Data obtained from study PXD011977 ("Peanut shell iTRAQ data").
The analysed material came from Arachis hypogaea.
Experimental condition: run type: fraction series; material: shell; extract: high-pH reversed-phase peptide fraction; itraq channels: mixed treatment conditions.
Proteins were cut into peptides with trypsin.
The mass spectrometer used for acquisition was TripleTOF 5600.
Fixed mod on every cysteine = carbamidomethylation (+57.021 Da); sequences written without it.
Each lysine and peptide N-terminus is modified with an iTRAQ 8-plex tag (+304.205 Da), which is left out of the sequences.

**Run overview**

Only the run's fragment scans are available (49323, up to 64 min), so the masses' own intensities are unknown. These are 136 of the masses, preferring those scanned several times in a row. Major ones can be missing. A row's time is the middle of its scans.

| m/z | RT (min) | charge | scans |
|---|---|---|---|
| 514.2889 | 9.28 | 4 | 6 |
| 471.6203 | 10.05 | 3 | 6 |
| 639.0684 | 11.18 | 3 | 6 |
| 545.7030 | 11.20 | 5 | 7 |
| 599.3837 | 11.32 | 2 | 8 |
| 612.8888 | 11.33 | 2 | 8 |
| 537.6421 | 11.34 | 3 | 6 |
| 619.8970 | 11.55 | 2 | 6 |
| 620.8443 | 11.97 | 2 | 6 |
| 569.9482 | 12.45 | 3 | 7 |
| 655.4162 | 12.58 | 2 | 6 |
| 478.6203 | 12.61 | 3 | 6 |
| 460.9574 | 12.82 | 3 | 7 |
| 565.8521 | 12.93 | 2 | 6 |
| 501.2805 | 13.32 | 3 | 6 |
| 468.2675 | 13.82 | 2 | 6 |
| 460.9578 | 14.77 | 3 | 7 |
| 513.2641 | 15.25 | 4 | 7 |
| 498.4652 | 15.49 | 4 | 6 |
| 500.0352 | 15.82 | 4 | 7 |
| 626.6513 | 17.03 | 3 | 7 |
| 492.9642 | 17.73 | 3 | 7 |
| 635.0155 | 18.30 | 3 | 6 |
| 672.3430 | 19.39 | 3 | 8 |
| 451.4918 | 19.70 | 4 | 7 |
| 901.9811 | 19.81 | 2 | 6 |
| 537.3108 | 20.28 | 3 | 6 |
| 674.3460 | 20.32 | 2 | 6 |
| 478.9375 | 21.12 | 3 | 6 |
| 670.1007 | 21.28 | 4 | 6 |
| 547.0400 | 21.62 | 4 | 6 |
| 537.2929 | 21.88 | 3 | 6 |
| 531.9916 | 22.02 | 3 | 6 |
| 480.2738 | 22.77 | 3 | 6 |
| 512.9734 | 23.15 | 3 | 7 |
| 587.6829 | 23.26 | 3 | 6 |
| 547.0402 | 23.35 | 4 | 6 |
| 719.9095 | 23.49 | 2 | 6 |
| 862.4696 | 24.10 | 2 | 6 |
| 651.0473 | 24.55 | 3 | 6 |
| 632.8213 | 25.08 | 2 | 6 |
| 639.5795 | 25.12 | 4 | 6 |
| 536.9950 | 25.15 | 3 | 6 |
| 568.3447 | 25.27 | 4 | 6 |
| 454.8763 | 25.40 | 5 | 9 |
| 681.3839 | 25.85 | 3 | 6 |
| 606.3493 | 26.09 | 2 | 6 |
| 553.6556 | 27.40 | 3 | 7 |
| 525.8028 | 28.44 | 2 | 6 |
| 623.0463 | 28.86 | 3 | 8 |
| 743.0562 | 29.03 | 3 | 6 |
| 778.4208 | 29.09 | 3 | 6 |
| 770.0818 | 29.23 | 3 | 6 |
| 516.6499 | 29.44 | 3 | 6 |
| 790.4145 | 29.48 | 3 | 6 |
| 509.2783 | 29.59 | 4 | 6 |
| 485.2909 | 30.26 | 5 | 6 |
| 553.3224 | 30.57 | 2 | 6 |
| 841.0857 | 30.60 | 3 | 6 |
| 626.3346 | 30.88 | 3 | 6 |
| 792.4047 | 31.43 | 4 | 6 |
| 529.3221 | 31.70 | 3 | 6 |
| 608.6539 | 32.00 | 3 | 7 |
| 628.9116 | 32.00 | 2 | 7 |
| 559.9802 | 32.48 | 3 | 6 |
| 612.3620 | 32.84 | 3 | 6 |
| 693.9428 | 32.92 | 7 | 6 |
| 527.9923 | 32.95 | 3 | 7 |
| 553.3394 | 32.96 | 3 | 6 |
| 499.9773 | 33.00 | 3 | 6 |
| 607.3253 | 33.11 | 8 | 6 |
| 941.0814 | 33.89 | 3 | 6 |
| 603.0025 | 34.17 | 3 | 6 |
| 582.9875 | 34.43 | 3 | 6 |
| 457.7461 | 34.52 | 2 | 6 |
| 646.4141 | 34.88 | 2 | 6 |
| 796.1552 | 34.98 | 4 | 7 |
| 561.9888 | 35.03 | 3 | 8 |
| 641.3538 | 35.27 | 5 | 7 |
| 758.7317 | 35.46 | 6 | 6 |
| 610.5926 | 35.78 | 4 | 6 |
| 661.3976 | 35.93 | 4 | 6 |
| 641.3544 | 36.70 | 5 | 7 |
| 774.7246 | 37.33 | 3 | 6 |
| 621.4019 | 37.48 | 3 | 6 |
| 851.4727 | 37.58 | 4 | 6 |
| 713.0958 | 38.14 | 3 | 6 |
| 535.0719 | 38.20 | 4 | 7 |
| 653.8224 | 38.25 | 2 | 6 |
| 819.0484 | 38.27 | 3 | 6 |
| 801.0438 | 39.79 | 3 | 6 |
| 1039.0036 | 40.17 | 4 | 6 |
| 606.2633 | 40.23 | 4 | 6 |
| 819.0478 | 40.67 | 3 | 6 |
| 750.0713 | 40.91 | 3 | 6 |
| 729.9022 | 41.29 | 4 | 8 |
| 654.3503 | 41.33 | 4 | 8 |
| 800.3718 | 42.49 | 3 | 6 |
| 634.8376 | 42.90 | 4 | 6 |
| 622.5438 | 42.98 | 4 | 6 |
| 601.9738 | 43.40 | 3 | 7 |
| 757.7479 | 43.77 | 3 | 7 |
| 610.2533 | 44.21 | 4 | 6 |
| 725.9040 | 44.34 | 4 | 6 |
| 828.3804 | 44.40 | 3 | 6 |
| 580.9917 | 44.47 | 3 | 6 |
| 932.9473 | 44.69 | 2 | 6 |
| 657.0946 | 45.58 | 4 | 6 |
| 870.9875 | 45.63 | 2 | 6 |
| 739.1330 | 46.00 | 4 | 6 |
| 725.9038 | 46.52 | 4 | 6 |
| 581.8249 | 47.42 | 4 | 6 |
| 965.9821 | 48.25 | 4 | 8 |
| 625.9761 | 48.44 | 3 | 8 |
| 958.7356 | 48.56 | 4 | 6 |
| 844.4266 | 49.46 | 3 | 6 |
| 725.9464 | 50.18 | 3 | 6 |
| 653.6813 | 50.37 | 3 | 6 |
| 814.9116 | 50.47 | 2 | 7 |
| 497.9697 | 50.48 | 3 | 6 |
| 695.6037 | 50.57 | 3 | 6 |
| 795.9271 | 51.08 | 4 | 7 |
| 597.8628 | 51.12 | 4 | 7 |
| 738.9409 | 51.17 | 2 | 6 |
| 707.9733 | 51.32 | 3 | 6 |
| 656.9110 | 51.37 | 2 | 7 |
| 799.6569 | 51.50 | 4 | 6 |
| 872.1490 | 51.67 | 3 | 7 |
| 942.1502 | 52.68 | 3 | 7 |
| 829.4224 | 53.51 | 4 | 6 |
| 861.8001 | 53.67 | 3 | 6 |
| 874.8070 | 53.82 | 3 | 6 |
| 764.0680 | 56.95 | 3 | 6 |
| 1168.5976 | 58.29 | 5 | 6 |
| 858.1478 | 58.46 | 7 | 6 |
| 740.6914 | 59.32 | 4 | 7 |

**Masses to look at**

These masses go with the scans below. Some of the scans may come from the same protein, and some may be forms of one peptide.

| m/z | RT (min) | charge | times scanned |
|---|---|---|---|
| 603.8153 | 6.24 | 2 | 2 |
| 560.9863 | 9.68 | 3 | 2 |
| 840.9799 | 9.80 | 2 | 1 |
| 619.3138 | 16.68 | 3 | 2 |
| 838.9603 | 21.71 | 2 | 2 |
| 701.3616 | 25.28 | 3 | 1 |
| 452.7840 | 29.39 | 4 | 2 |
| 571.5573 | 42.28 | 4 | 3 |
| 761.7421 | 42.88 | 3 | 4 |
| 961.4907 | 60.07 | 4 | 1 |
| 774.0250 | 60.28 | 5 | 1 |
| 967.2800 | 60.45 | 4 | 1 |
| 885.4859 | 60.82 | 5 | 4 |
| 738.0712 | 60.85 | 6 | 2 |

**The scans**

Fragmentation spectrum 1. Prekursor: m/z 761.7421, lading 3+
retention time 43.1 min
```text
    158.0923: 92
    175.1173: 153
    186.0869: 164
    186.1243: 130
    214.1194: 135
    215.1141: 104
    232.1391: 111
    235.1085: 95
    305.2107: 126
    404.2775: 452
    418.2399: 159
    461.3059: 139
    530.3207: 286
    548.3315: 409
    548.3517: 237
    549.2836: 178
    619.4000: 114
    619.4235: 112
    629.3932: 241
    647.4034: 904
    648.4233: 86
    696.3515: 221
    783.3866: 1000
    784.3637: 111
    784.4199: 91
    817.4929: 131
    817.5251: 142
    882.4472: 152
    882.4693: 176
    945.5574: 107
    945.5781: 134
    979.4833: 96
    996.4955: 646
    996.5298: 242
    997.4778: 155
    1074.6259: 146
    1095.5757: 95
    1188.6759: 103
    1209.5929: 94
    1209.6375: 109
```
Peptide call: VGSVLGQENVNVSFMSVGR
Est. probability: 0.99
Assignments: y1+ = 175.12, y2+ = 232.14, y4+ = 418.24, y5+ = 549.28, y6+ = 696.35, y7+ = 783.39, y8+ = 882.45, y9+ = 996.50, y10+ = 1095.58, y11+ = 1209.59, b1+ = 404.28, b2+ = 461.31, b3+ = 548.33, b4+ = 647.40, b6+ = 817.49, b7+ = 945.56, b8+ = 1074.63, b9+ = 1188.68, y1-NH3+ = 158.09, y2-NH3+ = 215.11, y9-NH3+ = 979.48, b3-H2O+ = 530.32, b4-H2O+ = 629.39, GQ internal = 186.09, NV-CO internal = 186.12, NV internal = 214.12, SF internal = 235.11, intact tag = 305.21

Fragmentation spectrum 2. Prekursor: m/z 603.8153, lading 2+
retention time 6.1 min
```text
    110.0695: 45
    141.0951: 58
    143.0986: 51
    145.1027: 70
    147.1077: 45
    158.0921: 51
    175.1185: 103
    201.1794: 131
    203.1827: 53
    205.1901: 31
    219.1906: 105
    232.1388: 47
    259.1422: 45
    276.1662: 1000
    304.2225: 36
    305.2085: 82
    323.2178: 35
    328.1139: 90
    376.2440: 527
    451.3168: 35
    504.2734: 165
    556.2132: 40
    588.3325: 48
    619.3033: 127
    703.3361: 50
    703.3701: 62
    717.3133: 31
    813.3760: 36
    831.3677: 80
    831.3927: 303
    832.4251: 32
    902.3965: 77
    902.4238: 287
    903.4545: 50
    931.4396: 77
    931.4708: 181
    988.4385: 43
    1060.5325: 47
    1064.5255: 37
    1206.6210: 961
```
Peptide call: APDDLDTR
Est. probability: 0.99
Assignments: y1+ = 175.12, y2+ = 276.17, y4+ = 504.27, y5+ = 619.30, y7+ = 831.39, b1+ = 376.24, b3+ = 588.33, b4+ = 703.37, b6+ = 931.47, y1-NH3+ = 158.09, y2-NH3+ = 259.14, y6-NH3+ = 717.31, y7-H2O+ = 813.38, precursor+ = 1206.62, PDD internal = 328.11

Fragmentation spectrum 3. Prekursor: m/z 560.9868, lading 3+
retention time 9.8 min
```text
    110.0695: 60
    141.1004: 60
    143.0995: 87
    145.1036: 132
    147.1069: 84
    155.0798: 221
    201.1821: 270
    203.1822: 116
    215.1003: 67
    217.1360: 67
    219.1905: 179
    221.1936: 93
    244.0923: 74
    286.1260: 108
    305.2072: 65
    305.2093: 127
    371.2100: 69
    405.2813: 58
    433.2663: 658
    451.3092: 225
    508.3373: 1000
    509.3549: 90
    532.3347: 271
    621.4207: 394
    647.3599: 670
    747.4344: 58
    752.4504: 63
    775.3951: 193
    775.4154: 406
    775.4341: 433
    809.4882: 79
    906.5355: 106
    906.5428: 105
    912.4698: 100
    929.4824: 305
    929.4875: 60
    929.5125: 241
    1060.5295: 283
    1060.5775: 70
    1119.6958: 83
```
Peptide call: QVDQPGMIGK
Est. probability: 0.99
Assignments: y1+ = 451.31, y2+ = 508.34, y3+ = 621.42, y4+ = 752.45, y5+ = 809.49, y6+ = 906.54, b1+ = 433.27, b2+ = 532.33, b3+ = 647.36, b4+ = 775.43, b6+ = 929.49, b7+ = 1060.53, b6-NH3+ = 912.47, a1+ = 405.28, PG internal = 155.08, VD internal = 215.10, DQ internal = 244.09, intact tag = 305.21

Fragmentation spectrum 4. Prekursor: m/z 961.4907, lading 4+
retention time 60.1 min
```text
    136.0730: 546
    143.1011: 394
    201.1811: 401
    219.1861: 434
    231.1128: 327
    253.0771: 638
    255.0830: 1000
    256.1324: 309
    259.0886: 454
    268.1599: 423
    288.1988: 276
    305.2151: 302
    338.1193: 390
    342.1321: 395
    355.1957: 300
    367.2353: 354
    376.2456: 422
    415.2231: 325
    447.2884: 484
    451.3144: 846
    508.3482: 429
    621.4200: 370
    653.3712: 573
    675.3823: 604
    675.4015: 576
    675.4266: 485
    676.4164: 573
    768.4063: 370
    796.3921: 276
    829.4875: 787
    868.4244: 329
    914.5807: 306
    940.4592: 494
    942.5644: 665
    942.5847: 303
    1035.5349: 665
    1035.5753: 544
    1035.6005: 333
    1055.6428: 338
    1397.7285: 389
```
Peptide call: AALDPGLIFDAGYEDYLGFLCTTPGIDVHEIR
Est. probability: 0.90
Assignments: y2+ = 288.20, y5+ = 653.37, y6+ = 768.41, y9+ = 1035.58, b1+ = 376.25, b2+ = 447.29, b4+ = 675.40, b6+ = 829.49, b7+ = 942.56, b8+ = 1055.64, TPG internal = 256.13, imm(Y) = 136.07, intact tag = 305.22

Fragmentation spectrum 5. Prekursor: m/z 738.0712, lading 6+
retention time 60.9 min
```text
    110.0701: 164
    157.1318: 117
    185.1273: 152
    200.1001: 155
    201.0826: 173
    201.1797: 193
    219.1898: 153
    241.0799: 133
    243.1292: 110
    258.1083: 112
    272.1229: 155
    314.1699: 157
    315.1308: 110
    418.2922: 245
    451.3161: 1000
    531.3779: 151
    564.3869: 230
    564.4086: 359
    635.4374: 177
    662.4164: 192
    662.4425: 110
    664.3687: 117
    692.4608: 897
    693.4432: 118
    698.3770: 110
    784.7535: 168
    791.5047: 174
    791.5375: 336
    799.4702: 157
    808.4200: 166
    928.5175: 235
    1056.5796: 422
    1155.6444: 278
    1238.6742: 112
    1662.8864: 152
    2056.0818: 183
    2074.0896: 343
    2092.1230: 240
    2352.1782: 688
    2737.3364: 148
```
Peptide call: LIMHEQVTATPHLGASTMEAQEGVAIEIAEAVVGALK
Est. probability: 0.99
Assignments: y1+ = 451.32, y2+ = 564.41, y3+ = 635.44, y4+ = 692.46, y5+ = 791.54, b1+ = 418.29, b2+ = 531.38, b3+ = 662.42, b4+ = 799.47, b5+ = 928.52, b6+ = 1056.58, b7+ = 1155.64, b9++ = 664.37, b12+ = 1662.89, b17+ = 2092.12, b19+ = 2352.18, b19+++ = 784.75, b20+++ = 808.42, b23+ = 2737.34, b8-H2O+ = 1238.67, b17-H2O+ = 2074.09, AI-CO internal = 157.13, AI internal = 185.13, AQ internal = 200.10, EQ internal = 258.11, AEA internal = 272.12, AIE internal = 314.17, QEG internal = 315.13, imm(H) = 110.07

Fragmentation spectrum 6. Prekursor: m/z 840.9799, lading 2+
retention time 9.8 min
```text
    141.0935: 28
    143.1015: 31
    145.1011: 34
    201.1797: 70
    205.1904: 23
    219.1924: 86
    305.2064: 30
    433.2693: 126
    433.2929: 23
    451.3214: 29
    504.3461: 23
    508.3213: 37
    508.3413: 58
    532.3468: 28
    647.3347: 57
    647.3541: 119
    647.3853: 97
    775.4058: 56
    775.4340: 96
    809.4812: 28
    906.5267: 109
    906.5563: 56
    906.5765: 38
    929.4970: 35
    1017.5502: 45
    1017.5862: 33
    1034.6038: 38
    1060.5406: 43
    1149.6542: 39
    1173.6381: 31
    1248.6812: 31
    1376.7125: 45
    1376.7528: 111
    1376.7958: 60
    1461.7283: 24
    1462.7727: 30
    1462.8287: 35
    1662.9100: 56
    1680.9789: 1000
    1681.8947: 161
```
Same neutral mass as scan 3, in a different charge state and at about the same time. Recurring here: that scan's b2+, b3+, b4+, b6+, b7+, y2+, y5+ and y6+.
Peptide call: QVDQPGMIGK
Est. probability: 0.99
Assignments: y1+ = 451.32, y2+ = 508.34, y5+ = 809.48, y6+ = 906.53, y7+ = 1034.60, y9+ = 1248.68, b1+ = 433.27, b2+ = 532.35, b3+ = 647.35, b4+ = 775.43, b6+ = 929.50, b7+ = 1060.54, b8+ = 1173.64, y7-NH3+ = 1017.59, a2+ = 504.35

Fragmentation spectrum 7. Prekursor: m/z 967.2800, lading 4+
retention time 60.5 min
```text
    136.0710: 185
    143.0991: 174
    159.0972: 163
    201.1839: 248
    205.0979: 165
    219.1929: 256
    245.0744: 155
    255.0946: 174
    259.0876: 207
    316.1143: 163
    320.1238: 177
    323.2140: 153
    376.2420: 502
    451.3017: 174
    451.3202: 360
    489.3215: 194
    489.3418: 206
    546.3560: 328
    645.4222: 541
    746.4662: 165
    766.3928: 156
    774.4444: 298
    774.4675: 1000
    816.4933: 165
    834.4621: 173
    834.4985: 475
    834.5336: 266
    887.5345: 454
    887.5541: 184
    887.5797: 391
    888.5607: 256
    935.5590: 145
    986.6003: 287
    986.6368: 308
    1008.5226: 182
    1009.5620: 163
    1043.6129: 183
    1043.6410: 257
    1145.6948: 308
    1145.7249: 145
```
Peptide call: AIGVELVGFDEAIATADFISLHM[+15.9949]PLTPATNK
Est. probability: 0.90
Assignments: y1+ = 451.32, y5+ = 834.50, y6+ = 935.56, y8+ = 1145.69, b2+ = 489.34, b3+ = 546.36, b4+ = 645.42, b5+ = 774.47, b6+ = 887.55, b7+ = 986.64, b8+ = 1043.64, y5-H2O+ = 816.49, GF internal = 205.10, DEA internal = 316.11, GFD internal = 320.12

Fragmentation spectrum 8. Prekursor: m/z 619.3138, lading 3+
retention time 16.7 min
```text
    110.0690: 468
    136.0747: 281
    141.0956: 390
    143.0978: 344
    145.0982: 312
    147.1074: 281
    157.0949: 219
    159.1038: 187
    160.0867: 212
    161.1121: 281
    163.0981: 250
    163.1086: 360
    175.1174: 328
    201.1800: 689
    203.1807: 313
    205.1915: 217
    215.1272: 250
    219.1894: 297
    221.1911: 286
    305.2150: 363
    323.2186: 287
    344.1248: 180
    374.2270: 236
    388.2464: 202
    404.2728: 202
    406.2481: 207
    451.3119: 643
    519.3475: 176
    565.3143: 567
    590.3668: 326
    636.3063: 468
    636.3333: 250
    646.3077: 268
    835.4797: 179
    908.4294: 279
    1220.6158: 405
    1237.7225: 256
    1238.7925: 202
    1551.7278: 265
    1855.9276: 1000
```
Peptide call: SEDVGRPMDFVGSR
Est. probability: 0.90
Assignments: y1+ = 175.12, y3++ = 160.09, y5+ = 565.31, y8+ = 908.43, y11+ = 1220.62, b3+ = 636.31, b9++ = 646.31

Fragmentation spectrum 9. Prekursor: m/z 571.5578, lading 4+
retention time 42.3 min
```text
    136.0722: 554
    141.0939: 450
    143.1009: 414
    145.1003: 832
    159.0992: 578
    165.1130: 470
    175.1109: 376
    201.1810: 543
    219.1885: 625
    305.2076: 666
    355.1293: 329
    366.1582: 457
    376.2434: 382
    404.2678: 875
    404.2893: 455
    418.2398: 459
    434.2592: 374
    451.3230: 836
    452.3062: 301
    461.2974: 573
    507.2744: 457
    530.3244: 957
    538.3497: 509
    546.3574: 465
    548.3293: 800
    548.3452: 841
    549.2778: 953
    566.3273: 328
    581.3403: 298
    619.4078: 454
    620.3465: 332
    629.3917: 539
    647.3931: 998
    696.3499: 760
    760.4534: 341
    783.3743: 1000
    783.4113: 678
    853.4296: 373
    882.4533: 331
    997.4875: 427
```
The same neutral mass as scan 1, at another charge. Shared peaks include that scan's b2+, b3+, b4+, y4+, y5+, y6+, y7+ and y8+.
Peptide call: VGSVLGQENVNVSFMSVGR
Est. probability: 0.90
Assignments: y4+ = 418.24, y5+ = 549.28, y6+ = 696.35, y7+ = 783.37, y8+ = 882.45, b2+ = 461.30, b3+ = 548.33, b4+ = 647.39, b3-H2O+ = 530.32, b4-H2O+ = 629.39, a4+ = 619.41, intact tag = 305.21

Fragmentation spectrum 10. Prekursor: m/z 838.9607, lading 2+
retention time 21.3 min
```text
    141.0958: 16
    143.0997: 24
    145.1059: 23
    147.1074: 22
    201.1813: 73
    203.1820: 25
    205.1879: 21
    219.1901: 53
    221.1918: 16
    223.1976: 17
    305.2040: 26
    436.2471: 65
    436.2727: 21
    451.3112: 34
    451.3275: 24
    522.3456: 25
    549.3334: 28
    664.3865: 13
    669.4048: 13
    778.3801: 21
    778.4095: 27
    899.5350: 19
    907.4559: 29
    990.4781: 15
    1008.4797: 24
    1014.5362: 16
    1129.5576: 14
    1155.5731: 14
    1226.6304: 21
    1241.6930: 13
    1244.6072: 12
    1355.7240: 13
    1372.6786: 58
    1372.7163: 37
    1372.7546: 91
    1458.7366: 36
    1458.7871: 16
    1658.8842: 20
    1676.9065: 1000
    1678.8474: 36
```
Peptide call: MLNDETFAK
Est. probability: 0.90
Assignments: y1+ = 451.31, y2+ = 522.35, y6+ = 1014.54, b1+ = 436.25, b2+ = 549.33, b4+ = 778.41, b5+ = 907.46, b6+ = 1008.48, b7+ = 1155.57, b6-H2O+ = 990.48, precursor+ = 1676.91

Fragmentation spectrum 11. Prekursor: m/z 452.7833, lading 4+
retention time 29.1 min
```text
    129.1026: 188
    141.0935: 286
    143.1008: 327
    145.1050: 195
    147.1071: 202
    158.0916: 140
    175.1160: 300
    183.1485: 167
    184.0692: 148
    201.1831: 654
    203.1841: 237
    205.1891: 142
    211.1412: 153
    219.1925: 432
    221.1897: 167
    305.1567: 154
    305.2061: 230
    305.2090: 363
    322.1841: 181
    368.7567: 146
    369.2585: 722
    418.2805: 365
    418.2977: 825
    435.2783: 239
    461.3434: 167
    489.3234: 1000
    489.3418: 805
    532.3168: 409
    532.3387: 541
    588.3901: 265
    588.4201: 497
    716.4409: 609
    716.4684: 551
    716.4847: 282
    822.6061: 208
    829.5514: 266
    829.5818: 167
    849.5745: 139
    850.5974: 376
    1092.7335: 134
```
Peptide call: no peptide assigned

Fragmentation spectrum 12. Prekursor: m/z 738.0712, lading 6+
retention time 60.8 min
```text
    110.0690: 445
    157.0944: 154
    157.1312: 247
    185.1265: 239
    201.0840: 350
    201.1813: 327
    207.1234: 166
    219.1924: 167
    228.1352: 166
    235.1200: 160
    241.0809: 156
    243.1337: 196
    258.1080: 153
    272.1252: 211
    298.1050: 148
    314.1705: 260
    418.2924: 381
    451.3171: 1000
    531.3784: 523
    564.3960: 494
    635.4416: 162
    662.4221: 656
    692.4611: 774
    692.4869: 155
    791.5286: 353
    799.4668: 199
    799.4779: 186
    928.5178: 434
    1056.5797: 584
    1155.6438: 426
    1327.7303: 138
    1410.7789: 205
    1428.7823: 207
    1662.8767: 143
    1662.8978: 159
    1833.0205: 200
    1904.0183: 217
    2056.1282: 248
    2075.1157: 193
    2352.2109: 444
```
The same precursor as scan 5 and at about the same time. Recurring here: that scan's b7+, b12+, b19+, y1+, y2+, y3+, y4+ and y5+.
Peptide call: LIMHEQVTATPHLGASTMEAQEGVAIEIAEAVVGALK
Est. probability: 0.99
Assignments: y1+ = 451.32, y2+ = 564.40, y3+ = 635.44, y4+ = 692.46, y5+ = 791.53, b1+ = 418.29, b2+ = 531.38, b3+ = 662.42, b4+ = 799.48, b5+ = 928.52, b6+ = 1056.58, b7+ = 1155.64, b9+ = 1327.73, b10+ = 1428.78, b12+ = 1662.90, b14+ = 1833.02, b15+ = 1904.02, b19+ = 2352.21, b10-H2O+ = 1410.78, b17-NH3+ = 2075.12, AI internal = 185.13, PH-CO internal = 207.12, QV internal = 228.14, PH internal = 235.12, IE internal = 243.13, EQ internal = 258.11, AEA internal = 272.13, AIE internal = 314.17, imm(H) = 110.07

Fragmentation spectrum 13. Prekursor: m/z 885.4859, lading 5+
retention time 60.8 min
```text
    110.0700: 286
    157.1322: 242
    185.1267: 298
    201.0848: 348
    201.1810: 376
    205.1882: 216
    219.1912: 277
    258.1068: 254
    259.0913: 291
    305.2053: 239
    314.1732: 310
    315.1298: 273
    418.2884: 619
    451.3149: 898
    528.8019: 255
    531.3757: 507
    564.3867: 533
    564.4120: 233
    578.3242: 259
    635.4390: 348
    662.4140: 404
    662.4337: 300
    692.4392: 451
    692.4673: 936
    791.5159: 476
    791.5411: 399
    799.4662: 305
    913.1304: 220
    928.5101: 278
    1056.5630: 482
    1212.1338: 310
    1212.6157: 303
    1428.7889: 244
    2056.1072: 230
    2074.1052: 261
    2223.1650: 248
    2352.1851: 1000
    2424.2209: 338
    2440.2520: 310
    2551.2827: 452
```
The same neutral mass as scan 5, in a different charge state and at about the same time. The peaks in common include scan 5's b5+, b6+, b19+, y1+, y2+, y3+, y4+ and y5+.
Peptide call: LIMHEQVTATPHLGASTMEAQEGVAIEIAEAVVGALK
Est. probability: 0.99
Assignments: y1+ = 451.31, y2+ = 564.41, y3+ = 635.44, y4+ = 692.47, y5+ = 791.54, b1+ = 418.29, b2+ = 531.38, b3+ = 662.41, b4+ = 799.47, b5+ = 928.51, b6+ = 1056.56, b6++ = 528.80, b7++ = 578.32, b10+ = 1428.79, b18+ = 2223.17, b19+ = 2352.19, b20++ = 1212.13, b21+ = 2551.28, b23+++ = 913.13, b17-H2O+ = 2074.11, AI-CO internal = 157.13, AI internal = 185.13, EA internal = 201.08, EQ internal = 258.11, QEG internal = 315.13, imm(H) = 110.07

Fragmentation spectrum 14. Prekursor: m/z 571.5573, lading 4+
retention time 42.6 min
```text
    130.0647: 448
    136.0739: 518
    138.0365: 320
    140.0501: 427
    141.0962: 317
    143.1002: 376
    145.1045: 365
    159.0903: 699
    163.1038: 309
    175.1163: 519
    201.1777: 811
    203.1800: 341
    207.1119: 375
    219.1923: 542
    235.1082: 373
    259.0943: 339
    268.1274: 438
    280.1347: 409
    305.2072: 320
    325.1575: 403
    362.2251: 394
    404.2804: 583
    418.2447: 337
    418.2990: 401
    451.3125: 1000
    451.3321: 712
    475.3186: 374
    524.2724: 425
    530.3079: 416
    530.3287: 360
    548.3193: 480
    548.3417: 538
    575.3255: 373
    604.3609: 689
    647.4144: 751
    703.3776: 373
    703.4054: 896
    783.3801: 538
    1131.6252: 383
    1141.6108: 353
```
The same precursor as scan 9 and at about the same time. The peaks in common include scan 9's b3+, y4+ and y7+.
Peptide call: VGSVLGQENVNVSFMSVGR
Est. probability: 0.90
Assignments: y1+ = 175.12, y4+ = 418.24, y7+ = 783.38, b1+ = 404.28, b3+ = 548.34, b4+ = 647.41, b3-H2O+ = 530.33

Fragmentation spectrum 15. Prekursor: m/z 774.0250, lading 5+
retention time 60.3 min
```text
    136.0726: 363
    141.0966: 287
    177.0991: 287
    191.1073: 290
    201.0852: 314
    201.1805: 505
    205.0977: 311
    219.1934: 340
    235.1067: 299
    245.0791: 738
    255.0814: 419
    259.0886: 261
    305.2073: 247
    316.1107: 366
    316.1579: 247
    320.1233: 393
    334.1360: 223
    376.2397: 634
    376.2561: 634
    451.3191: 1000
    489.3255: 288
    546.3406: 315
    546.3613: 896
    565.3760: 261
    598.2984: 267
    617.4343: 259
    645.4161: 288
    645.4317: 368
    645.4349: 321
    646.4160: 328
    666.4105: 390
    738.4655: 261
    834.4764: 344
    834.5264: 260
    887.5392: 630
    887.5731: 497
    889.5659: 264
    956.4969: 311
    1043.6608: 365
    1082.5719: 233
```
Same neutral mass as scan 7, at another charge and at about the same time. The peaks in common include scan 7's b3+, b4+, b6+, b8+ and y1+.
Peptide call: AIGVELVGFDEAIATADFISLHM[+15.9949]PLTPATNK
Est. probability: 0.90
Assignments: y1+ = 451.32, y3+ = 666.41, b1+ = 376.26, b2+ = 489.33, b3+ = 546.36, b4+ = 645.42, b6+ = 887.54, b8+ = 1043.66, a4+ = 617.43, GFD internal = 320.12

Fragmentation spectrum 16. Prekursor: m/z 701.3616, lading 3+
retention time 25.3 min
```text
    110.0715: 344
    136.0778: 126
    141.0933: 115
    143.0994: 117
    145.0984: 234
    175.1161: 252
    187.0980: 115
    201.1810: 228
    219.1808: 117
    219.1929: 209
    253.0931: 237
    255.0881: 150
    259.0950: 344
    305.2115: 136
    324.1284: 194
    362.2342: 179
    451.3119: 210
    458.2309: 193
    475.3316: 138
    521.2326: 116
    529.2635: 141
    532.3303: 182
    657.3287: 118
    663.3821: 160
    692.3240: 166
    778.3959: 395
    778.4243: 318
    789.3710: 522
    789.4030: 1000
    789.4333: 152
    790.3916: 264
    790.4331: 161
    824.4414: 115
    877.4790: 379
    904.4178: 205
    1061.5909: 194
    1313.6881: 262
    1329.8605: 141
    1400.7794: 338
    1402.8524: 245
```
Peptide call: GLGMN[+0.9840]VIAHDPYAPADR
Est. probability: 0.99
Assignments: y1+ = 175.12, y4+ = 458.23, y5+ = 529.26, y6+ = 692.32, y7+ = 789.40, y8+ = 904.42, y9++ = 521.23, b1+ = 362.23, b3+ = 532.33, b4+ = 663.38, b5+ = 778.40, b6+ = 877.48, b8+ = 1061.59, b10+ = 1313.69, b10++ = 657.33, HD internal = 253.09, AHD internal = 324.13, imm(H) = 110.07, imm(Y) = 136.08, intact tag = 305.21

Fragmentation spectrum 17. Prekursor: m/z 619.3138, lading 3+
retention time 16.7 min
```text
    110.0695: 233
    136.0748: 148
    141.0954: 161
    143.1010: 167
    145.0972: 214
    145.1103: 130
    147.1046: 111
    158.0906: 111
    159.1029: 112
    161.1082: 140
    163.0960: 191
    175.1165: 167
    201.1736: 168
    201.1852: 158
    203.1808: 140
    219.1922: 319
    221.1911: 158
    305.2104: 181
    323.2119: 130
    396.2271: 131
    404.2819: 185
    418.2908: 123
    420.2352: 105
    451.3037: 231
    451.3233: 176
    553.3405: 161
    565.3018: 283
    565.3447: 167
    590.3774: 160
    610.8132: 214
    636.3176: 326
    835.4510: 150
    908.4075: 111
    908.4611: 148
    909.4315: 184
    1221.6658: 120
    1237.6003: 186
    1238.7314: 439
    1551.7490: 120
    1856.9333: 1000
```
The same precursor as scan 8 and at about the same time. Shared peaks include that scan's b3+, y1+ and y5+.
Peptide call: SEDVGRPMDFVGSR
Est. probability: 0.60
Assignments: y1+ = 175.12, y5+ = 565.30, y11++ = 610.81, b3+ = 636.32, y1-NH3+ = 158.09, intact tag = 305.21

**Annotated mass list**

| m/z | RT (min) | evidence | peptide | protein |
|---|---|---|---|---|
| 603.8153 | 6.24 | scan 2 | APDDLDTR | D-3-phosphoglycerate dehydrogenase (A0A444XV99) |
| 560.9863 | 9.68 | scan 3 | QVDQPGMIGK | D-3-phosphoglycerate dehydrogenase (A0A444XV99) |
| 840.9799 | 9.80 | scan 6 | QVDQPGMIGK | D-3-phosphoglycerate dehydrogenase (A0A444XV99) |
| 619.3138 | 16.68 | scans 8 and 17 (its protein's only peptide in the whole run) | SEDVGRPMDFVGSR | SBP-type domain-containing protein (A0A445ADH6) (rests on one peptide) |
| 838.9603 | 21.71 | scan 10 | MLNDETFAK | D-3-phosphoglycerate dehydrogenase (A0A444XV99) |
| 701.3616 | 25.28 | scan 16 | GLGMN[+0.9840]VIAHDPYAPADR | D-3-phosphoglycerate dehydrogenase (A0A444XV99) |
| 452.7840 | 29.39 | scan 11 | unknown | - |
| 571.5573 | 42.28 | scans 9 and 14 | VGSVLGQENVNVSFMSVGR | D-3-phosphoglycerate dehydrogenase (A0A444XV99) |
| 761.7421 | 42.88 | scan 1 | VGSVLGQENVNVSFMSVGR | D-3-phosphoglycerate dehydrogenase (A0A444XV99) |
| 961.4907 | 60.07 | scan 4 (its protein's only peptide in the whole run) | AALDPGLIFDAGYEDYLGFLCTTPGIDVHEIR | Subtilisin-like protease SBT2.6 (A0A445AV11) (rests on one peptide) |
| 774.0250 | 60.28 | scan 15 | AIGVELVGFDEAIATADFISLHM[+15.9949]PLTPATNK | D-3-phosphoglycerate dehydrogenase (A0A444XV99) |
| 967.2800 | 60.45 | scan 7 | AIGVELVGFDEAIATADFISLHM[+15.9949]PLTPATNK | D-3-phosphoglycerate dehydrogenase (A0A444XV99) |
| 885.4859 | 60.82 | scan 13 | LIMHEQVTATPHLGASTMEAQEGVAIEIAEAVVGALK | D-3-phosphoglycerate dehydrogenase (A0A444XV99) |
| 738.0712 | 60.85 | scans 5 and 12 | LIMHEQVTATPHLGASTMEAQEGVAIEIAEAVVGALK | D-3-phosphoglycerate dehydrogenase (A0A444XV99) |

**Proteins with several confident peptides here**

- Scans 1, 2, 3, 5, 6, 7, 9, 10, 12, 13, 14, 15 and 16: 7 peptides of D-3-phosphoglycerate dehydrogenase (Ahy_B09g099960, A0A444XV99). These scans cover residues 217-233, 236-275, 324-360, 417-424 and 532-560 of its 599 residues.